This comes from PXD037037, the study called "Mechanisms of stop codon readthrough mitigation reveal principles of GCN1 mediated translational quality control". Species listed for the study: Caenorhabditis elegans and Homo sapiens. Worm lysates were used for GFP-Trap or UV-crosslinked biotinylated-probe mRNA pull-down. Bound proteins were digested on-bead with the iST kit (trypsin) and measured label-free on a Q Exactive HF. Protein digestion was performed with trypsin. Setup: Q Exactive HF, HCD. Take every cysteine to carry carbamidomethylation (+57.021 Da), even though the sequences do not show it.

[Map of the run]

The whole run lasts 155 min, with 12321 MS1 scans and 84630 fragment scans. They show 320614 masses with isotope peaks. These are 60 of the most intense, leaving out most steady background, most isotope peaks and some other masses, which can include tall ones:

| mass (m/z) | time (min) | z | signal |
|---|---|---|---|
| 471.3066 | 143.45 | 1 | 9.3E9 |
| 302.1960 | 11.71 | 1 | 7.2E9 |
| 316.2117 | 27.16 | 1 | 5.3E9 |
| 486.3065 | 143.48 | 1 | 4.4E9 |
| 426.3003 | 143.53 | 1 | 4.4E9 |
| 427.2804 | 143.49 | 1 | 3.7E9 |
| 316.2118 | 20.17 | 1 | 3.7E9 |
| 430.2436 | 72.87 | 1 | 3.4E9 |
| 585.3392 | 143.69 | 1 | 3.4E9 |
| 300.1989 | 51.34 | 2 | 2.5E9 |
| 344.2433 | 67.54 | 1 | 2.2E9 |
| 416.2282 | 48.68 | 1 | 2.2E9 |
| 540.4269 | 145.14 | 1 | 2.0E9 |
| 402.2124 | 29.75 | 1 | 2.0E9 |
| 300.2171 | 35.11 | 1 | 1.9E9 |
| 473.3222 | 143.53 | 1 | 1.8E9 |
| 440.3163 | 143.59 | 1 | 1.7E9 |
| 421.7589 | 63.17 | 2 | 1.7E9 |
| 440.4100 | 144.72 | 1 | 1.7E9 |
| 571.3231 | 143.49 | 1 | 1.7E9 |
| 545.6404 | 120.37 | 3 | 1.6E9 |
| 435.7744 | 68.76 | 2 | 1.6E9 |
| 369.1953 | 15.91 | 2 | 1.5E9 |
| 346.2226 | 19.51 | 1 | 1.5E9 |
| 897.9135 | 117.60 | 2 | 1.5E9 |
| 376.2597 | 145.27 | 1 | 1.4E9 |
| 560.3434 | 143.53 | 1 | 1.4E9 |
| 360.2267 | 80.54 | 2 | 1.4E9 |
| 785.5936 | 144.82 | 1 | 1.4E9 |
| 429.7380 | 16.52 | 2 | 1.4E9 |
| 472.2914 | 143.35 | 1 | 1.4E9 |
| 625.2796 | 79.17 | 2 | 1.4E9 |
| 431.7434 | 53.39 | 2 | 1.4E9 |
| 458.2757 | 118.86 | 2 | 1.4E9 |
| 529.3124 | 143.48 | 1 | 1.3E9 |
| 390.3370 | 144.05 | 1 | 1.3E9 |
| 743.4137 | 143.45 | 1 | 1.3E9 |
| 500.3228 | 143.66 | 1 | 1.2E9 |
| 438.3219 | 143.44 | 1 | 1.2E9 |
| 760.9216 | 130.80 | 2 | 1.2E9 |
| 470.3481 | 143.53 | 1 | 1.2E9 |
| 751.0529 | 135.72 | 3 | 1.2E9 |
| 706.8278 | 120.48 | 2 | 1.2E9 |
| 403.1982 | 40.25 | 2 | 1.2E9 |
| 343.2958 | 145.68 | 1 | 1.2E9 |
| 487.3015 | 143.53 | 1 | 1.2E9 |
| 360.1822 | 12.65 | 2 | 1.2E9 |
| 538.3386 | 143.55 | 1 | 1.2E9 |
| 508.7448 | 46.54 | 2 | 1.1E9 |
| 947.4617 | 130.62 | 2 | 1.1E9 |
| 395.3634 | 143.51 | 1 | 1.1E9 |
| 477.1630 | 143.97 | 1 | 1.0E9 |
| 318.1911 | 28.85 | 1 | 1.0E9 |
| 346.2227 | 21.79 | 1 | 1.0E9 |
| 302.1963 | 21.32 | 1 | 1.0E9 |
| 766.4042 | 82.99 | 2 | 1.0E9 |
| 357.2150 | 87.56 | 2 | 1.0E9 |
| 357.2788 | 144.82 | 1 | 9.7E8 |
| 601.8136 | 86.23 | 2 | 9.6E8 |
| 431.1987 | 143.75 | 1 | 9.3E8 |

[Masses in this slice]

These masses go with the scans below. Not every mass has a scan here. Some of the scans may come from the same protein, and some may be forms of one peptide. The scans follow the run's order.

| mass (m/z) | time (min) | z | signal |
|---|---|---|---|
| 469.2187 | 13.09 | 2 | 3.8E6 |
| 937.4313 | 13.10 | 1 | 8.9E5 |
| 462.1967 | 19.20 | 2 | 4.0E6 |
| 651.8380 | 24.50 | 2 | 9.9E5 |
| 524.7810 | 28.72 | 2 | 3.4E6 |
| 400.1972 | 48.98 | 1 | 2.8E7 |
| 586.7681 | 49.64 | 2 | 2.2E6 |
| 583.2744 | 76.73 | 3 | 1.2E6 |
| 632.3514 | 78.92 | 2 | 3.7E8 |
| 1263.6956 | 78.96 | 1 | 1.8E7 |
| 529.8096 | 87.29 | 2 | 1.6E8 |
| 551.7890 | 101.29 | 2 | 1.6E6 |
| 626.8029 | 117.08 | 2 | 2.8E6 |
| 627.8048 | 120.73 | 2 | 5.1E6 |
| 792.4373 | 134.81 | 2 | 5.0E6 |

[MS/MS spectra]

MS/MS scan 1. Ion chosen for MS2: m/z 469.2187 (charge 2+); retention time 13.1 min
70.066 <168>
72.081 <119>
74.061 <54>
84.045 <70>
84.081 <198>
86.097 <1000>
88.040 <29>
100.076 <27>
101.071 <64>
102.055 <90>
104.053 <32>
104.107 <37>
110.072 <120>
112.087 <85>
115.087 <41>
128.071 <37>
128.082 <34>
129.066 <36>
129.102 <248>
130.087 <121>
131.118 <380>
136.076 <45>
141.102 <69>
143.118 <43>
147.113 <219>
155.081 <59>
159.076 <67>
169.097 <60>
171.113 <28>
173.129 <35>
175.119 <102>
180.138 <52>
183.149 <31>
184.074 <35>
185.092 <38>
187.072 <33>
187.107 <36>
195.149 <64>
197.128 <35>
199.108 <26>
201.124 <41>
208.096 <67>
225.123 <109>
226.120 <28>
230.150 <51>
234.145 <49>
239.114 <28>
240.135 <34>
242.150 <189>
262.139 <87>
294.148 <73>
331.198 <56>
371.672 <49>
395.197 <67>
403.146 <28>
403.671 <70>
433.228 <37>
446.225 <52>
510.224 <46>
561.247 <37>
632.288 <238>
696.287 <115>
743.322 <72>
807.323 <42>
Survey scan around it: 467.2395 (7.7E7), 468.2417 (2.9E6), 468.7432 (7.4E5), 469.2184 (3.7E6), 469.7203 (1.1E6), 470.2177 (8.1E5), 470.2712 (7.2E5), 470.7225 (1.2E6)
Candidates:
1. LQADDTM[Oxidation]K (prob. 99%)
Protein: Hepatocyte growth factor-regulated tyrosine kinase substrate (hgrs-1, Q17796)
What each peak is: 74.061: Imm-T, 84.045: Imm-Q-NH3, 84.081: Imm-K-NH3, 86.097: Imm-L/I, 88.040: Imm-D, 101.071: Imm-Q, 104.053: Imm-M, 129.102: y_1-H2O, 130.087: y_1-NH3, 147.113: y_1, 225.123: b_2-NH3, 230.150: y_2-CH4SO, 242.150: b_2, 294.148: y_2, 331.198: y_3-CH4SO, 395.197: y_3, 403.146: int. ADDT, 403.671: y_7-H2O^2+, 446.225: y_4-CH4SO, 510.224: y_4, 632.288: y_6-CH4SO, 696.287: y_6, 807.323: y_7-NH3

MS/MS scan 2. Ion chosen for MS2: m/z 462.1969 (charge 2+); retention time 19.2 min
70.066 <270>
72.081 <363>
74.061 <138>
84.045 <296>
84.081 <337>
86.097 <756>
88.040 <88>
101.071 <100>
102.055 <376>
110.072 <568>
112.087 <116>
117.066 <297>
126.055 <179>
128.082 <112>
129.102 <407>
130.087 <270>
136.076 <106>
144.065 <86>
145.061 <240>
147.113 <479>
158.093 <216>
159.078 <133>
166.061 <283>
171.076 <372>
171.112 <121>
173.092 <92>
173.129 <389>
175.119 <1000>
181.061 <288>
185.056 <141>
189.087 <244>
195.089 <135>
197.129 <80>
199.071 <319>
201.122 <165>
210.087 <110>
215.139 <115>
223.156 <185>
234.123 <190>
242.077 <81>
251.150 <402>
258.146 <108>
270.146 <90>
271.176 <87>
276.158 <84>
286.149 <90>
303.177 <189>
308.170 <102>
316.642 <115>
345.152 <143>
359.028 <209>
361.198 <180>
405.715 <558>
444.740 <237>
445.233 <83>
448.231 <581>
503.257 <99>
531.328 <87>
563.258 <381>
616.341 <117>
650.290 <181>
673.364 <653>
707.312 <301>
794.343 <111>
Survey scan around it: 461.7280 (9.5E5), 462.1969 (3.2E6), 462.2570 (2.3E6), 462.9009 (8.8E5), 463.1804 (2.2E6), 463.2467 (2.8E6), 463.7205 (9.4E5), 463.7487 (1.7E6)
Candidates:
1. ESGSDSWR (prob. 99%)
Protein: Putative aldehyde dehydrogenase family 7 member A1 homolog (alh-9, P46562)
What each peak is: 84.045: Imm-E-H2O, 88.040: Imm-D, 102.055: a_1, 112.087: Imm-R-NH3, 158.093: y_1-NH3, 175.119: y_1, 189.087: a_2, 199.071: b_2-H2O, 316.642: y_5-H2O^2+, 345.152: y_6-H2O^2+, 361.198: y_2, 448.231: y_3, 563.258: y_4, 650.290: y_5, 707.312: y_6, 794.343: y_7

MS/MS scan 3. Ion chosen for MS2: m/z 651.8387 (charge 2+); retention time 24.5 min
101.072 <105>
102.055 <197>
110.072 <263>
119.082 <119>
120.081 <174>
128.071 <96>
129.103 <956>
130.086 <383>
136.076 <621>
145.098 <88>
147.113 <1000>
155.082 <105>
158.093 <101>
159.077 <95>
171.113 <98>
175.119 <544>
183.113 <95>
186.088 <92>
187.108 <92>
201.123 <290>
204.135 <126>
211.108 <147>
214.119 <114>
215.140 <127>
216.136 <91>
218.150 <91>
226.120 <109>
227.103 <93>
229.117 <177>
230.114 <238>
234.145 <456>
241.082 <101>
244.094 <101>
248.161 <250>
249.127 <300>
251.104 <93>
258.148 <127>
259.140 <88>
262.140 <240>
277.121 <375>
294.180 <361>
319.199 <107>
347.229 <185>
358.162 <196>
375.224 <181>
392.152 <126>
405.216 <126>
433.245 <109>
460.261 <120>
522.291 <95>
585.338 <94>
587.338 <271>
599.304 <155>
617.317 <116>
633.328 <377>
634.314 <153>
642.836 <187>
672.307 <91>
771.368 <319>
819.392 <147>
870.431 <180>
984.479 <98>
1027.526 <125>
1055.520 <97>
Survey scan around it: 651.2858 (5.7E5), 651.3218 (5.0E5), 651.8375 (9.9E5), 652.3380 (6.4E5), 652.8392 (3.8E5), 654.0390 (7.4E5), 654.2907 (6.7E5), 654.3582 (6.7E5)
Candidates:
1. EERDAAVVNATK (prob. 90%)
Protein: TPR_MLP1_2 domain-containing protein (npp-21, Q5WRT9)
What each peak is: 102.055: a_1, 129.103: y_1-H2O, 130.086: y_1-NH3, 147.113: y_1, 241.082: b_2-H2O, 248.161: y_2, 319.199: y_3, 433.245: y_4, 642.836: precursor-H2O^2+, 672.307: b_6, 771.368: b_7, 870.431: b_8, 984.479: b_9, 1027.526: a_10, 1055.520: b_10

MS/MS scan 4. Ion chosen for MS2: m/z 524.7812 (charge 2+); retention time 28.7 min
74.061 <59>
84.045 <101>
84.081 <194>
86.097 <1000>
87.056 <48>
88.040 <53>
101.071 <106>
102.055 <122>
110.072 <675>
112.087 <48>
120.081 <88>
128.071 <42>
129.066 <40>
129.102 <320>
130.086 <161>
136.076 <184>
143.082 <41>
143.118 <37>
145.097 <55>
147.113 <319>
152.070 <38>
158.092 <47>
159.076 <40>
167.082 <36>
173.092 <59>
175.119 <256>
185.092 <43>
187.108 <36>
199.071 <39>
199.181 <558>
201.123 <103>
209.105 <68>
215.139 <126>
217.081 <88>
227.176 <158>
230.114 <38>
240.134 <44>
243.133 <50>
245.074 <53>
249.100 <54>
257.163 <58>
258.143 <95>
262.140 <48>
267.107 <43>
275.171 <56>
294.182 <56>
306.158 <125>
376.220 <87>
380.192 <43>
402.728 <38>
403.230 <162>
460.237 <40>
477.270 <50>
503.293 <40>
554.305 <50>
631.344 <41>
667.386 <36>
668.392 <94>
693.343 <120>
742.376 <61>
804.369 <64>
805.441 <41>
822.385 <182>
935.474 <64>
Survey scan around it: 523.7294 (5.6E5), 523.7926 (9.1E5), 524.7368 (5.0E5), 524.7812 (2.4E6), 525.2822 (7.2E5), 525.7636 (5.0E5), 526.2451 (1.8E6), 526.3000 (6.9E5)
Candidates:
1. LLESETTQK (prob. 99%)
Protein: TPR_MLP1_2 domain-containing protein (npp-21, Q5WRT9)
What each peak is: 74.061: Imm-T, 84.045: Imm-E-H2O, 84.081: Imm-K-NH3, 86.097: Imm-L/I, 101.071: Imm-Q, 102.055: Imm-E, 129.102: y_1-H2O, 130.086: y_1-NH3, 147.113: y_1, 199.071: int. ES-H2O, 199.181: a_2, 215.139: int. LE-CO, 217.081: int. ES, 227.176: b_2, 230.114: int. TQ, 243.133: int. LE, 257.163: y_2-H2O, 258.143: y_2-NH3, 275.171: y_2, 376.220: y_3, 460.237: y_4-NH3, 477.270: y_4, 693.343: y_6, 804.369: y_7-H2O, 822.385: y_7, 935.474: y_8

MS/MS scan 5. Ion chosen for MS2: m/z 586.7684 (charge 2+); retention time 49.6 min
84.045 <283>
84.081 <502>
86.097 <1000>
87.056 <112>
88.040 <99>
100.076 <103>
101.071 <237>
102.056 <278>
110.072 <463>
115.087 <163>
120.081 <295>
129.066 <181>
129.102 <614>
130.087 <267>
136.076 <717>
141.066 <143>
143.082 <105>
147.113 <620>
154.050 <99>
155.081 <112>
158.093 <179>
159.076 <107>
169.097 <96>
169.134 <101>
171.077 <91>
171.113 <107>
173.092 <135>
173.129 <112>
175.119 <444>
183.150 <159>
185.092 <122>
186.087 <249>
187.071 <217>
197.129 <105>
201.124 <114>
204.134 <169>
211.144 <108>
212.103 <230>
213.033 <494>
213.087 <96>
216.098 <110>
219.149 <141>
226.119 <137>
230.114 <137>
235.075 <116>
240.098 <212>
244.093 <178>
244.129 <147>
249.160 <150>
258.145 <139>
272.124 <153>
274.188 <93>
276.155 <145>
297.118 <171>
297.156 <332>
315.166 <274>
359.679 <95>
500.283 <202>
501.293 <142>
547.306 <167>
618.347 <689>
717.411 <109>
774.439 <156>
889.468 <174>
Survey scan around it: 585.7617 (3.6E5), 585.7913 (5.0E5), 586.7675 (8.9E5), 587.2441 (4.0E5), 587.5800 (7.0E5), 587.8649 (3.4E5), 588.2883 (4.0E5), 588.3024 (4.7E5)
Candidates: no peptide assigned

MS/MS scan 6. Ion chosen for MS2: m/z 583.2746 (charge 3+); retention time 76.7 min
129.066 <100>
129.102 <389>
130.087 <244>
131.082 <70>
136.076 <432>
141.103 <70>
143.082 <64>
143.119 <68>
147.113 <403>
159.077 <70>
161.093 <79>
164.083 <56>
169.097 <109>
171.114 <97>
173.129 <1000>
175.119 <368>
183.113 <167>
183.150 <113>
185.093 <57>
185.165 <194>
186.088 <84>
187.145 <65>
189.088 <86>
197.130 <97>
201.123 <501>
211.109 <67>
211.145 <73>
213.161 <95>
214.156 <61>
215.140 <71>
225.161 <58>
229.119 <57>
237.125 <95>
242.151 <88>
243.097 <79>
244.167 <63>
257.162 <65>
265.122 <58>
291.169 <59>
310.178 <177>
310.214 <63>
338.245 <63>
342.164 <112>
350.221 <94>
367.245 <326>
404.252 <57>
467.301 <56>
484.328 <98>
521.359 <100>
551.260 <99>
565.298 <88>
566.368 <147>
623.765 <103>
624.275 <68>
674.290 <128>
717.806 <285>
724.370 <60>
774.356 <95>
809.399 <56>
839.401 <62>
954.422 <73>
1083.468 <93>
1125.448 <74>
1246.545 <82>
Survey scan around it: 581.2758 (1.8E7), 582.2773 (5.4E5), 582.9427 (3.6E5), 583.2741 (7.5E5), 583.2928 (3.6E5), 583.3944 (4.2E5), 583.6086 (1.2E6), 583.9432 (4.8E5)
Candidates:
1. SLISTYEDDREEYK (prob. 99%)
Protein: Lebercilin domain-containing protein (CELE_F18H3.4, Q19580)
What each peak is: 129.102: y_1-H2O, 130.087: y_1-NH3, 136.076: Imm-Y, 147.113: y_1, 161.093: int. ST-CO, 173.129: a_2, 183.113: b_2-H2O, 189.088: int. ST, 201.123: b_2, 211.109: y_3-H2O^2+, 237.125: int. TY-CO, 265.122: int. TY, 310.178: y_2, 623.765: y_9^2+, 674.290: y_10^2+, 717.806: y_11^2+, 724.370: y_5, 774.356: y_12^2+, 839.401: y_6, 954.422: y_7, 1083.468: y_8, 1246.545: y_9

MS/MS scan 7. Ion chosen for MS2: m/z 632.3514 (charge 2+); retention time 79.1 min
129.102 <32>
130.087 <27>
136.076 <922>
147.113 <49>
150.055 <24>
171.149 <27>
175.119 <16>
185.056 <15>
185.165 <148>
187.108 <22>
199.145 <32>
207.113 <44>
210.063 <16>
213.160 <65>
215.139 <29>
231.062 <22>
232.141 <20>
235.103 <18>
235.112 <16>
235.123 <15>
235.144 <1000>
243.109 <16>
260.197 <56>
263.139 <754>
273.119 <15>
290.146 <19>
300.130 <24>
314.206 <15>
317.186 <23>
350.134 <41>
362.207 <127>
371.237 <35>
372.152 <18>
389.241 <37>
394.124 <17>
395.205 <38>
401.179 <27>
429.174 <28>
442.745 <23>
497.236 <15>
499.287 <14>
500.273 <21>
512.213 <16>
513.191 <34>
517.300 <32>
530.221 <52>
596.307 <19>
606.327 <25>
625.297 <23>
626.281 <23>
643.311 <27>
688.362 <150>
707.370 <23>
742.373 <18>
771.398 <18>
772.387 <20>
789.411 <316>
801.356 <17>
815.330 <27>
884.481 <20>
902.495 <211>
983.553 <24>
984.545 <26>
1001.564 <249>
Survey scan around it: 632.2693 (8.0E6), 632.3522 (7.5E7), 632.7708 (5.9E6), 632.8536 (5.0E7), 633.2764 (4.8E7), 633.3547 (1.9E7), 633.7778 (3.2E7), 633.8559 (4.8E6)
Candidates:
1. YVVLTGNQELK (prob. 99%)
Protein: Aquaporin-9 (aqp-2, Q17571)
What each peak is: 129.102: y_1-H2O, 130.087: y_1-NH3, 136.076: Imm-Y, 147.113: y_1, 171.149: int. VV-CO, 185.165: int. VL-CO, 199.145: int. VV, 213.160: int. VL, 215.139: int. LT, 235.144: a_2, 243.109: int. NQ, 260.197: y_2, 263.139: b_2, 273.119: int. TGN, 300.130: int. GNQ, 314.206: int. VLT, 362.207: b_3, 372.152: int. NQE, 389.241: y_3, 395.205: y_7^2+, 401.179: int. TGNQ, 429.174: int. GNQE, 442.745: y_8-H2O^2+, 499.287: y_4-H2O, 500.273: y_4-NH3, 517.300: y_4, 688.362: y_6, 771.398: y_7-H2O, 772.387: y_7-NH3, 789.411: y_7, 884.481: y_8-H2O, 902.495: y_8, 983.553: y_9-H2O, 984.545: y_9-NH3, 1001.564: y_9

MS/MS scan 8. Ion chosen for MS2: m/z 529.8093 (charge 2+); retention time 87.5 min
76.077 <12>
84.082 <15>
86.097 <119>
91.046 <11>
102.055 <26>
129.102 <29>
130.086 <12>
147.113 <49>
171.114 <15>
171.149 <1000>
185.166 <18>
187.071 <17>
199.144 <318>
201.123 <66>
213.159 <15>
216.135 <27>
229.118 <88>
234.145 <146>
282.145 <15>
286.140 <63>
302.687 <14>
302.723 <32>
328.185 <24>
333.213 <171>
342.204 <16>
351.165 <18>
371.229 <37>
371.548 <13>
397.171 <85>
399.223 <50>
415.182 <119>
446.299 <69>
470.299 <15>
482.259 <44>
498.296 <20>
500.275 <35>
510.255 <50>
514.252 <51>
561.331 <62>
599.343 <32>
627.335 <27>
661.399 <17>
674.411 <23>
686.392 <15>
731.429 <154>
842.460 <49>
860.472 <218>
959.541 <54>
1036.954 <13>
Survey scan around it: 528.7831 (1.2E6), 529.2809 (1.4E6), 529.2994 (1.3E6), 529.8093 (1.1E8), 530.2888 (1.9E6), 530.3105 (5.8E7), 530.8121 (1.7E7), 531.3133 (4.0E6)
Candidates:
1. VVEGLDIVSK (prob. 99%)
Protein: Peptidyl-prolyl cis-trans isomerase 7 (cyn-7, P52015)
What each peak is: 84.082: Imm-K-NH3, 86.097: Imm-L/I, 102.055: Imm-E, 129.102: y_1-H2O, 130.086: y_1-NH3, 147.113: y_1, 171.114: int. GL, 171.149: a_2, 185.166: int. IV-CO, 187.071: int. EG, 199.144: b_2, 201.123: int. VE-CO, 213.159: int. IV, 216.135: y_2-H2O, 229.118: int. VE, 234.145: y_2, 286.140: int. VEG, 328.185: b_3, 333.213: y_3, 342.204: int. LDI, 399.223: int. VEGL, 415.182: int. EGLD, 446.299: y_4, 470.299: a_5, 498.296: b_5, 561.331: y_5, 674.411: y_6, 731.429: y_7, 842.460: y_8-H2O, 860.472: y_8, 959.541: y_9

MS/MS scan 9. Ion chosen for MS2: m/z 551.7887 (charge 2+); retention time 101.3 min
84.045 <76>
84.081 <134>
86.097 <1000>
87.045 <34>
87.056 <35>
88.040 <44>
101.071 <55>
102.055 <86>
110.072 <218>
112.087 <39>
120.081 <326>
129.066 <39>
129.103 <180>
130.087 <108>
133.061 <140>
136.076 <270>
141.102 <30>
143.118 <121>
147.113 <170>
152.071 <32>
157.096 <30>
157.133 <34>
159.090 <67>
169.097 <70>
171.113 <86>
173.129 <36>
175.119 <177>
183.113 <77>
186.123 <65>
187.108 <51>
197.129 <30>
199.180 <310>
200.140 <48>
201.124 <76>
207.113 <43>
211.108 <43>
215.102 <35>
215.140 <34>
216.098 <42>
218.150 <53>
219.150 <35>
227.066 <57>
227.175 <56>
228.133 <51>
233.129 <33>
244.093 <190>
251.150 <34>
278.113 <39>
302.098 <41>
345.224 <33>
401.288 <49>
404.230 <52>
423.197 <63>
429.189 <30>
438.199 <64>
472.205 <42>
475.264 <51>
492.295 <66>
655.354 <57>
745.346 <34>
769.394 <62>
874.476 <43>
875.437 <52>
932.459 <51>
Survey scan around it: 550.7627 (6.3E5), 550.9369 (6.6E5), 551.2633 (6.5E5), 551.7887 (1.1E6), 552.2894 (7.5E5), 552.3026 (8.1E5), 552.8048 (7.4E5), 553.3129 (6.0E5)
Candidates:
1. VAYNYFLGR (prob. 99%)
Protein: PCI domain-containing protein 2 homolog (C27F2.10, Q95QU0)
What each peak is: 86.097: Imm-L/I, 87.056: Imm-N, 112.087: Imm-R-NH3, 120.081: Imm-F, 136.076: Imm-Y, 143.118: a_2, 171.113: b_2, 175.119: y_1, 345.224: y_3, 475.264: y_4-NH3, 492.295: y_4, 655.354: y_5, 769.394: y_6, 932.459: y_7

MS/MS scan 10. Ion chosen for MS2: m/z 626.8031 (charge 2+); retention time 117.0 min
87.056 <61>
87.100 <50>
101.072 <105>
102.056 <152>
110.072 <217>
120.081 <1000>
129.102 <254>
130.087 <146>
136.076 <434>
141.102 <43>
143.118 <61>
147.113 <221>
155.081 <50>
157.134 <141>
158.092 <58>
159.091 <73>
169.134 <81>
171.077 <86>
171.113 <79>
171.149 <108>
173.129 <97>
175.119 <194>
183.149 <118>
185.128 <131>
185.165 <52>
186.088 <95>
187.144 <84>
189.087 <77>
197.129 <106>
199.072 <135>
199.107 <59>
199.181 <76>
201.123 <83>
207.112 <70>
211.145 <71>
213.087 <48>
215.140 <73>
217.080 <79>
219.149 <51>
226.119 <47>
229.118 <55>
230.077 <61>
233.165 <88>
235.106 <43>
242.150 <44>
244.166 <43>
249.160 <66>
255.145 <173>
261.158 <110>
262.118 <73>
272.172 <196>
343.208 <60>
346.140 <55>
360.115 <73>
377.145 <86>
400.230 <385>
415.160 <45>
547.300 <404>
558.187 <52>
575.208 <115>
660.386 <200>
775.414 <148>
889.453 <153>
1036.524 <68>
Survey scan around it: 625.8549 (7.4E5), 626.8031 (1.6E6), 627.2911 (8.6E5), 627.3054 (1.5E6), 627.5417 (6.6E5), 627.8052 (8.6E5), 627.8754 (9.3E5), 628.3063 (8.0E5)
Candidates:
1. ESFNDLFGAPR (prob. 99%)
Protein: Probable rRNA-processing protein EBP2 homolog (C18A3.3, Q09958)
What each peak is: 87.056: Imm-N, 102.056: a_1, 120.081: Imm-F, 158.092: y_1-NH3, 175.119: y_1, 189.087: a_2, 199.072: b_2-H2O, 201.123: int. DL-CO, 207.112: int. SF-CO, 217.080: b_2, 226.119: int. GAP, 229.118: int. DL, 230.077: int. ND, 233.165: int. LF-CO, 235.106: int. SF, 255.145: y_2-NH3, 261.158: int. LF, 262.118: int. FN, 272.172: y_2, 343.208: y_3, 346.140: b_3-H2O, 377.145: int. FND, 400.230: y_4, 547.300: y_5, 575.208: b_5-H2O, 660.386: y_6, 775.414: y_7, 889.453: y_8, 1036.524: y_9

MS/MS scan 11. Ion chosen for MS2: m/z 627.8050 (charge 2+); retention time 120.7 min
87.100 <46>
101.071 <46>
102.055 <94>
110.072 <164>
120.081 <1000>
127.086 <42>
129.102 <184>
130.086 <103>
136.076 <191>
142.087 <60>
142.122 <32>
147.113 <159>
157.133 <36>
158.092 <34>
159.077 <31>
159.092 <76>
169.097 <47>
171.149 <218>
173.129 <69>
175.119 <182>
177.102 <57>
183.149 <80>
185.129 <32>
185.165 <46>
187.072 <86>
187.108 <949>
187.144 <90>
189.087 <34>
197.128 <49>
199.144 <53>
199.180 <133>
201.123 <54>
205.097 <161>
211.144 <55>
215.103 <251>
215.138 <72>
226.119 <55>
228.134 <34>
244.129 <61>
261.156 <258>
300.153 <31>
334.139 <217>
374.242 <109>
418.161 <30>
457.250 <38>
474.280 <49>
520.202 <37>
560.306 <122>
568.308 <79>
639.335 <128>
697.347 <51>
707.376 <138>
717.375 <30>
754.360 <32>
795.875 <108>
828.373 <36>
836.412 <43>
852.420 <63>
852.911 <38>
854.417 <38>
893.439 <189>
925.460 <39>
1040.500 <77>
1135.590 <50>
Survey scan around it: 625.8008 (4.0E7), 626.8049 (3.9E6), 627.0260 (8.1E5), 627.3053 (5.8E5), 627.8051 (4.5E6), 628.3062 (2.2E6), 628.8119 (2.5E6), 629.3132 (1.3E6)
Candidates:
1. DVFGEFGEINK (prob. 99%)
Protein: RRM domain-containing protein (rsp-8, Q9XTZ2)
What each peak is: 102.055: Imm-E, 120.081: Imm-F, 129.102: y_1-H2O, 130.086: y_1-NH3, 147.113: y_1, 159.077: int. GE-CO, 177.102: int. FG-CO, 187.072: int. GE, 187.108: a_2, 205.097: int. FG, 215.103: b_2, 228.134: int. IN, 244.129: y_2-NH3, 261.156: y_2, 334.139: int. FGE, 374.242: y_3, 560.306: y_5, 707.376: y_6, 836.412: y_7, 893.439: y_8, 1040.500: y_9

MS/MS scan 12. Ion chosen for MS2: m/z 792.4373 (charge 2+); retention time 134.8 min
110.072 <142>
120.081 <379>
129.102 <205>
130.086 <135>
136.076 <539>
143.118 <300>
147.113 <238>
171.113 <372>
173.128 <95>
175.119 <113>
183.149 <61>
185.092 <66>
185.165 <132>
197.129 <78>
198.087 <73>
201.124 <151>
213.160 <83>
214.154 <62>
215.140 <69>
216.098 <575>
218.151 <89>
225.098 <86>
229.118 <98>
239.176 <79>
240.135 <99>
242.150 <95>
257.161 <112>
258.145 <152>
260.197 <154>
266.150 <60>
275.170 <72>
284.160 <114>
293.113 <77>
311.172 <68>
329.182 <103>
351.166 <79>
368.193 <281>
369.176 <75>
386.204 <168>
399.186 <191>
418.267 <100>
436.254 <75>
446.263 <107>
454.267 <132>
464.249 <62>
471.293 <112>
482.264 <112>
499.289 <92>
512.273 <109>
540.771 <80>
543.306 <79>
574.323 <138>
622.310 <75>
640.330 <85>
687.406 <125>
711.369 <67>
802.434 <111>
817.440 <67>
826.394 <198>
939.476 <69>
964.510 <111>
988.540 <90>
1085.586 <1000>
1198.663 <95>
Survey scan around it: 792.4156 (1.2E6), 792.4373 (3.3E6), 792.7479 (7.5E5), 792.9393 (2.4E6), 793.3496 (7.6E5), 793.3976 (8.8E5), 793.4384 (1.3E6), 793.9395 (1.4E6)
Candidates:
1. GLSQLPSVDIQADLK (prob. 99%)
Protein: Domain of unknown function WSN domain-containing protein (CELE_M70.1, U4PFG4)
What each peak is: 129.102: y_1-H2O, 130.086: y_1-NH3, 143.118: a_2, 147.113: y_1, 171.113: b_2, 173.128: int. LS-CO, 185.092: int. PS, 198.087: int. SQ-H2O, 201.124: int. LS, 214.154: int. QL-CO, 216.098: int. SQ, 229.118: int. DI, 240.135: b_3-H2O, 242.150: int. QL, 258.145: b_3, 260.197: y_2, 266.150: int. PSV-H2O, 284.160: int. PSV, 311.172: int. LSQ-H2O, 329.182: int. LSQ, 368.193: b_4-H2O, 369.176: b_4-NH3, 386.204: b_4, 399.186: int. PSVD, 446.263: y_4, 471.293: a_5, 482.264: b_5-NH3, 499.289: b_5, 512.273: int. PSVDI, 574.323: y_5, 640.330: int. PSVDIQ, 687.406: y_6, 802.434: y_7, 988.540: y_9, 1085.586: y_10, 1198.663: y_11

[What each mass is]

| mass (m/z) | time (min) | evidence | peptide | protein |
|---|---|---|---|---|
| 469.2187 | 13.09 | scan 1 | LQADDTM[Oxidation]K | hgrs-1 |
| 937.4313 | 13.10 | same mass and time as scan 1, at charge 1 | LQADDTM[Oxidation]K | hgrs-1 |
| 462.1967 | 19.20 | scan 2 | ESGSDSWR | alh-9 |
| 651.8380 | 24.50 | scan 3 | EERDAAVVNATK | npp-21 |
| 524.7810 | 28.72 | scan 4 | LLESETTQK | npp-21 |
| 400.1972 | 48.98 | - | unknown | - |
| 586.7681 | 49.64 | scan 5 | unknown | - |
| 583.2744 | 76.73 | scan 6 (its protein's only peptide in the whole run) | SLISTYEDDREEYK | Lebercilin domain-containing protein (Q19580) (rests on one peptide) |
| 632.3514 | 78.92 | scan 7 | YVVLTGNQELK | aqp-2 |
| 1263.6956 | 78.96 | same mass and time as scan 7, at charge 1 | YVVLTGNQELK | aqp-2 |
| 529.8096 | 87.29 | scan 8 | VVEGLDIVSK | cyn-7 |
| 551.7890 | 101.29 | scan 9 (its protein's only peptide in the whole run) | VAYNYFLGR | C27F2.10 (rests on one peptide) |
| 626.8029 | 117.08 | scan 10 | ESFNDLFGAPR | C18A3.3 |
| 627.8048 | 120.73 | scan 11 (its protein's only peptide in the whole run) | DVFGEFGEINK | rsp-8 (rests on one peptide) |
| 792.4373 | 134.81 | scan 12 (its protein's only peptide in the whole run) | GLSQLPSVDIQADLK | Domain of unknown function WSN domain-containing protein (U4PFG4) (rests on one peptide) |

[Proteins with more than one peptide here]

- Scans 3 and 4: 2 peptides of TPR_MLP1_2 domain-containing protein (npp-21, Q5WRT9). These scans cover residues 106-117 and 897-905 of its 1970 residues.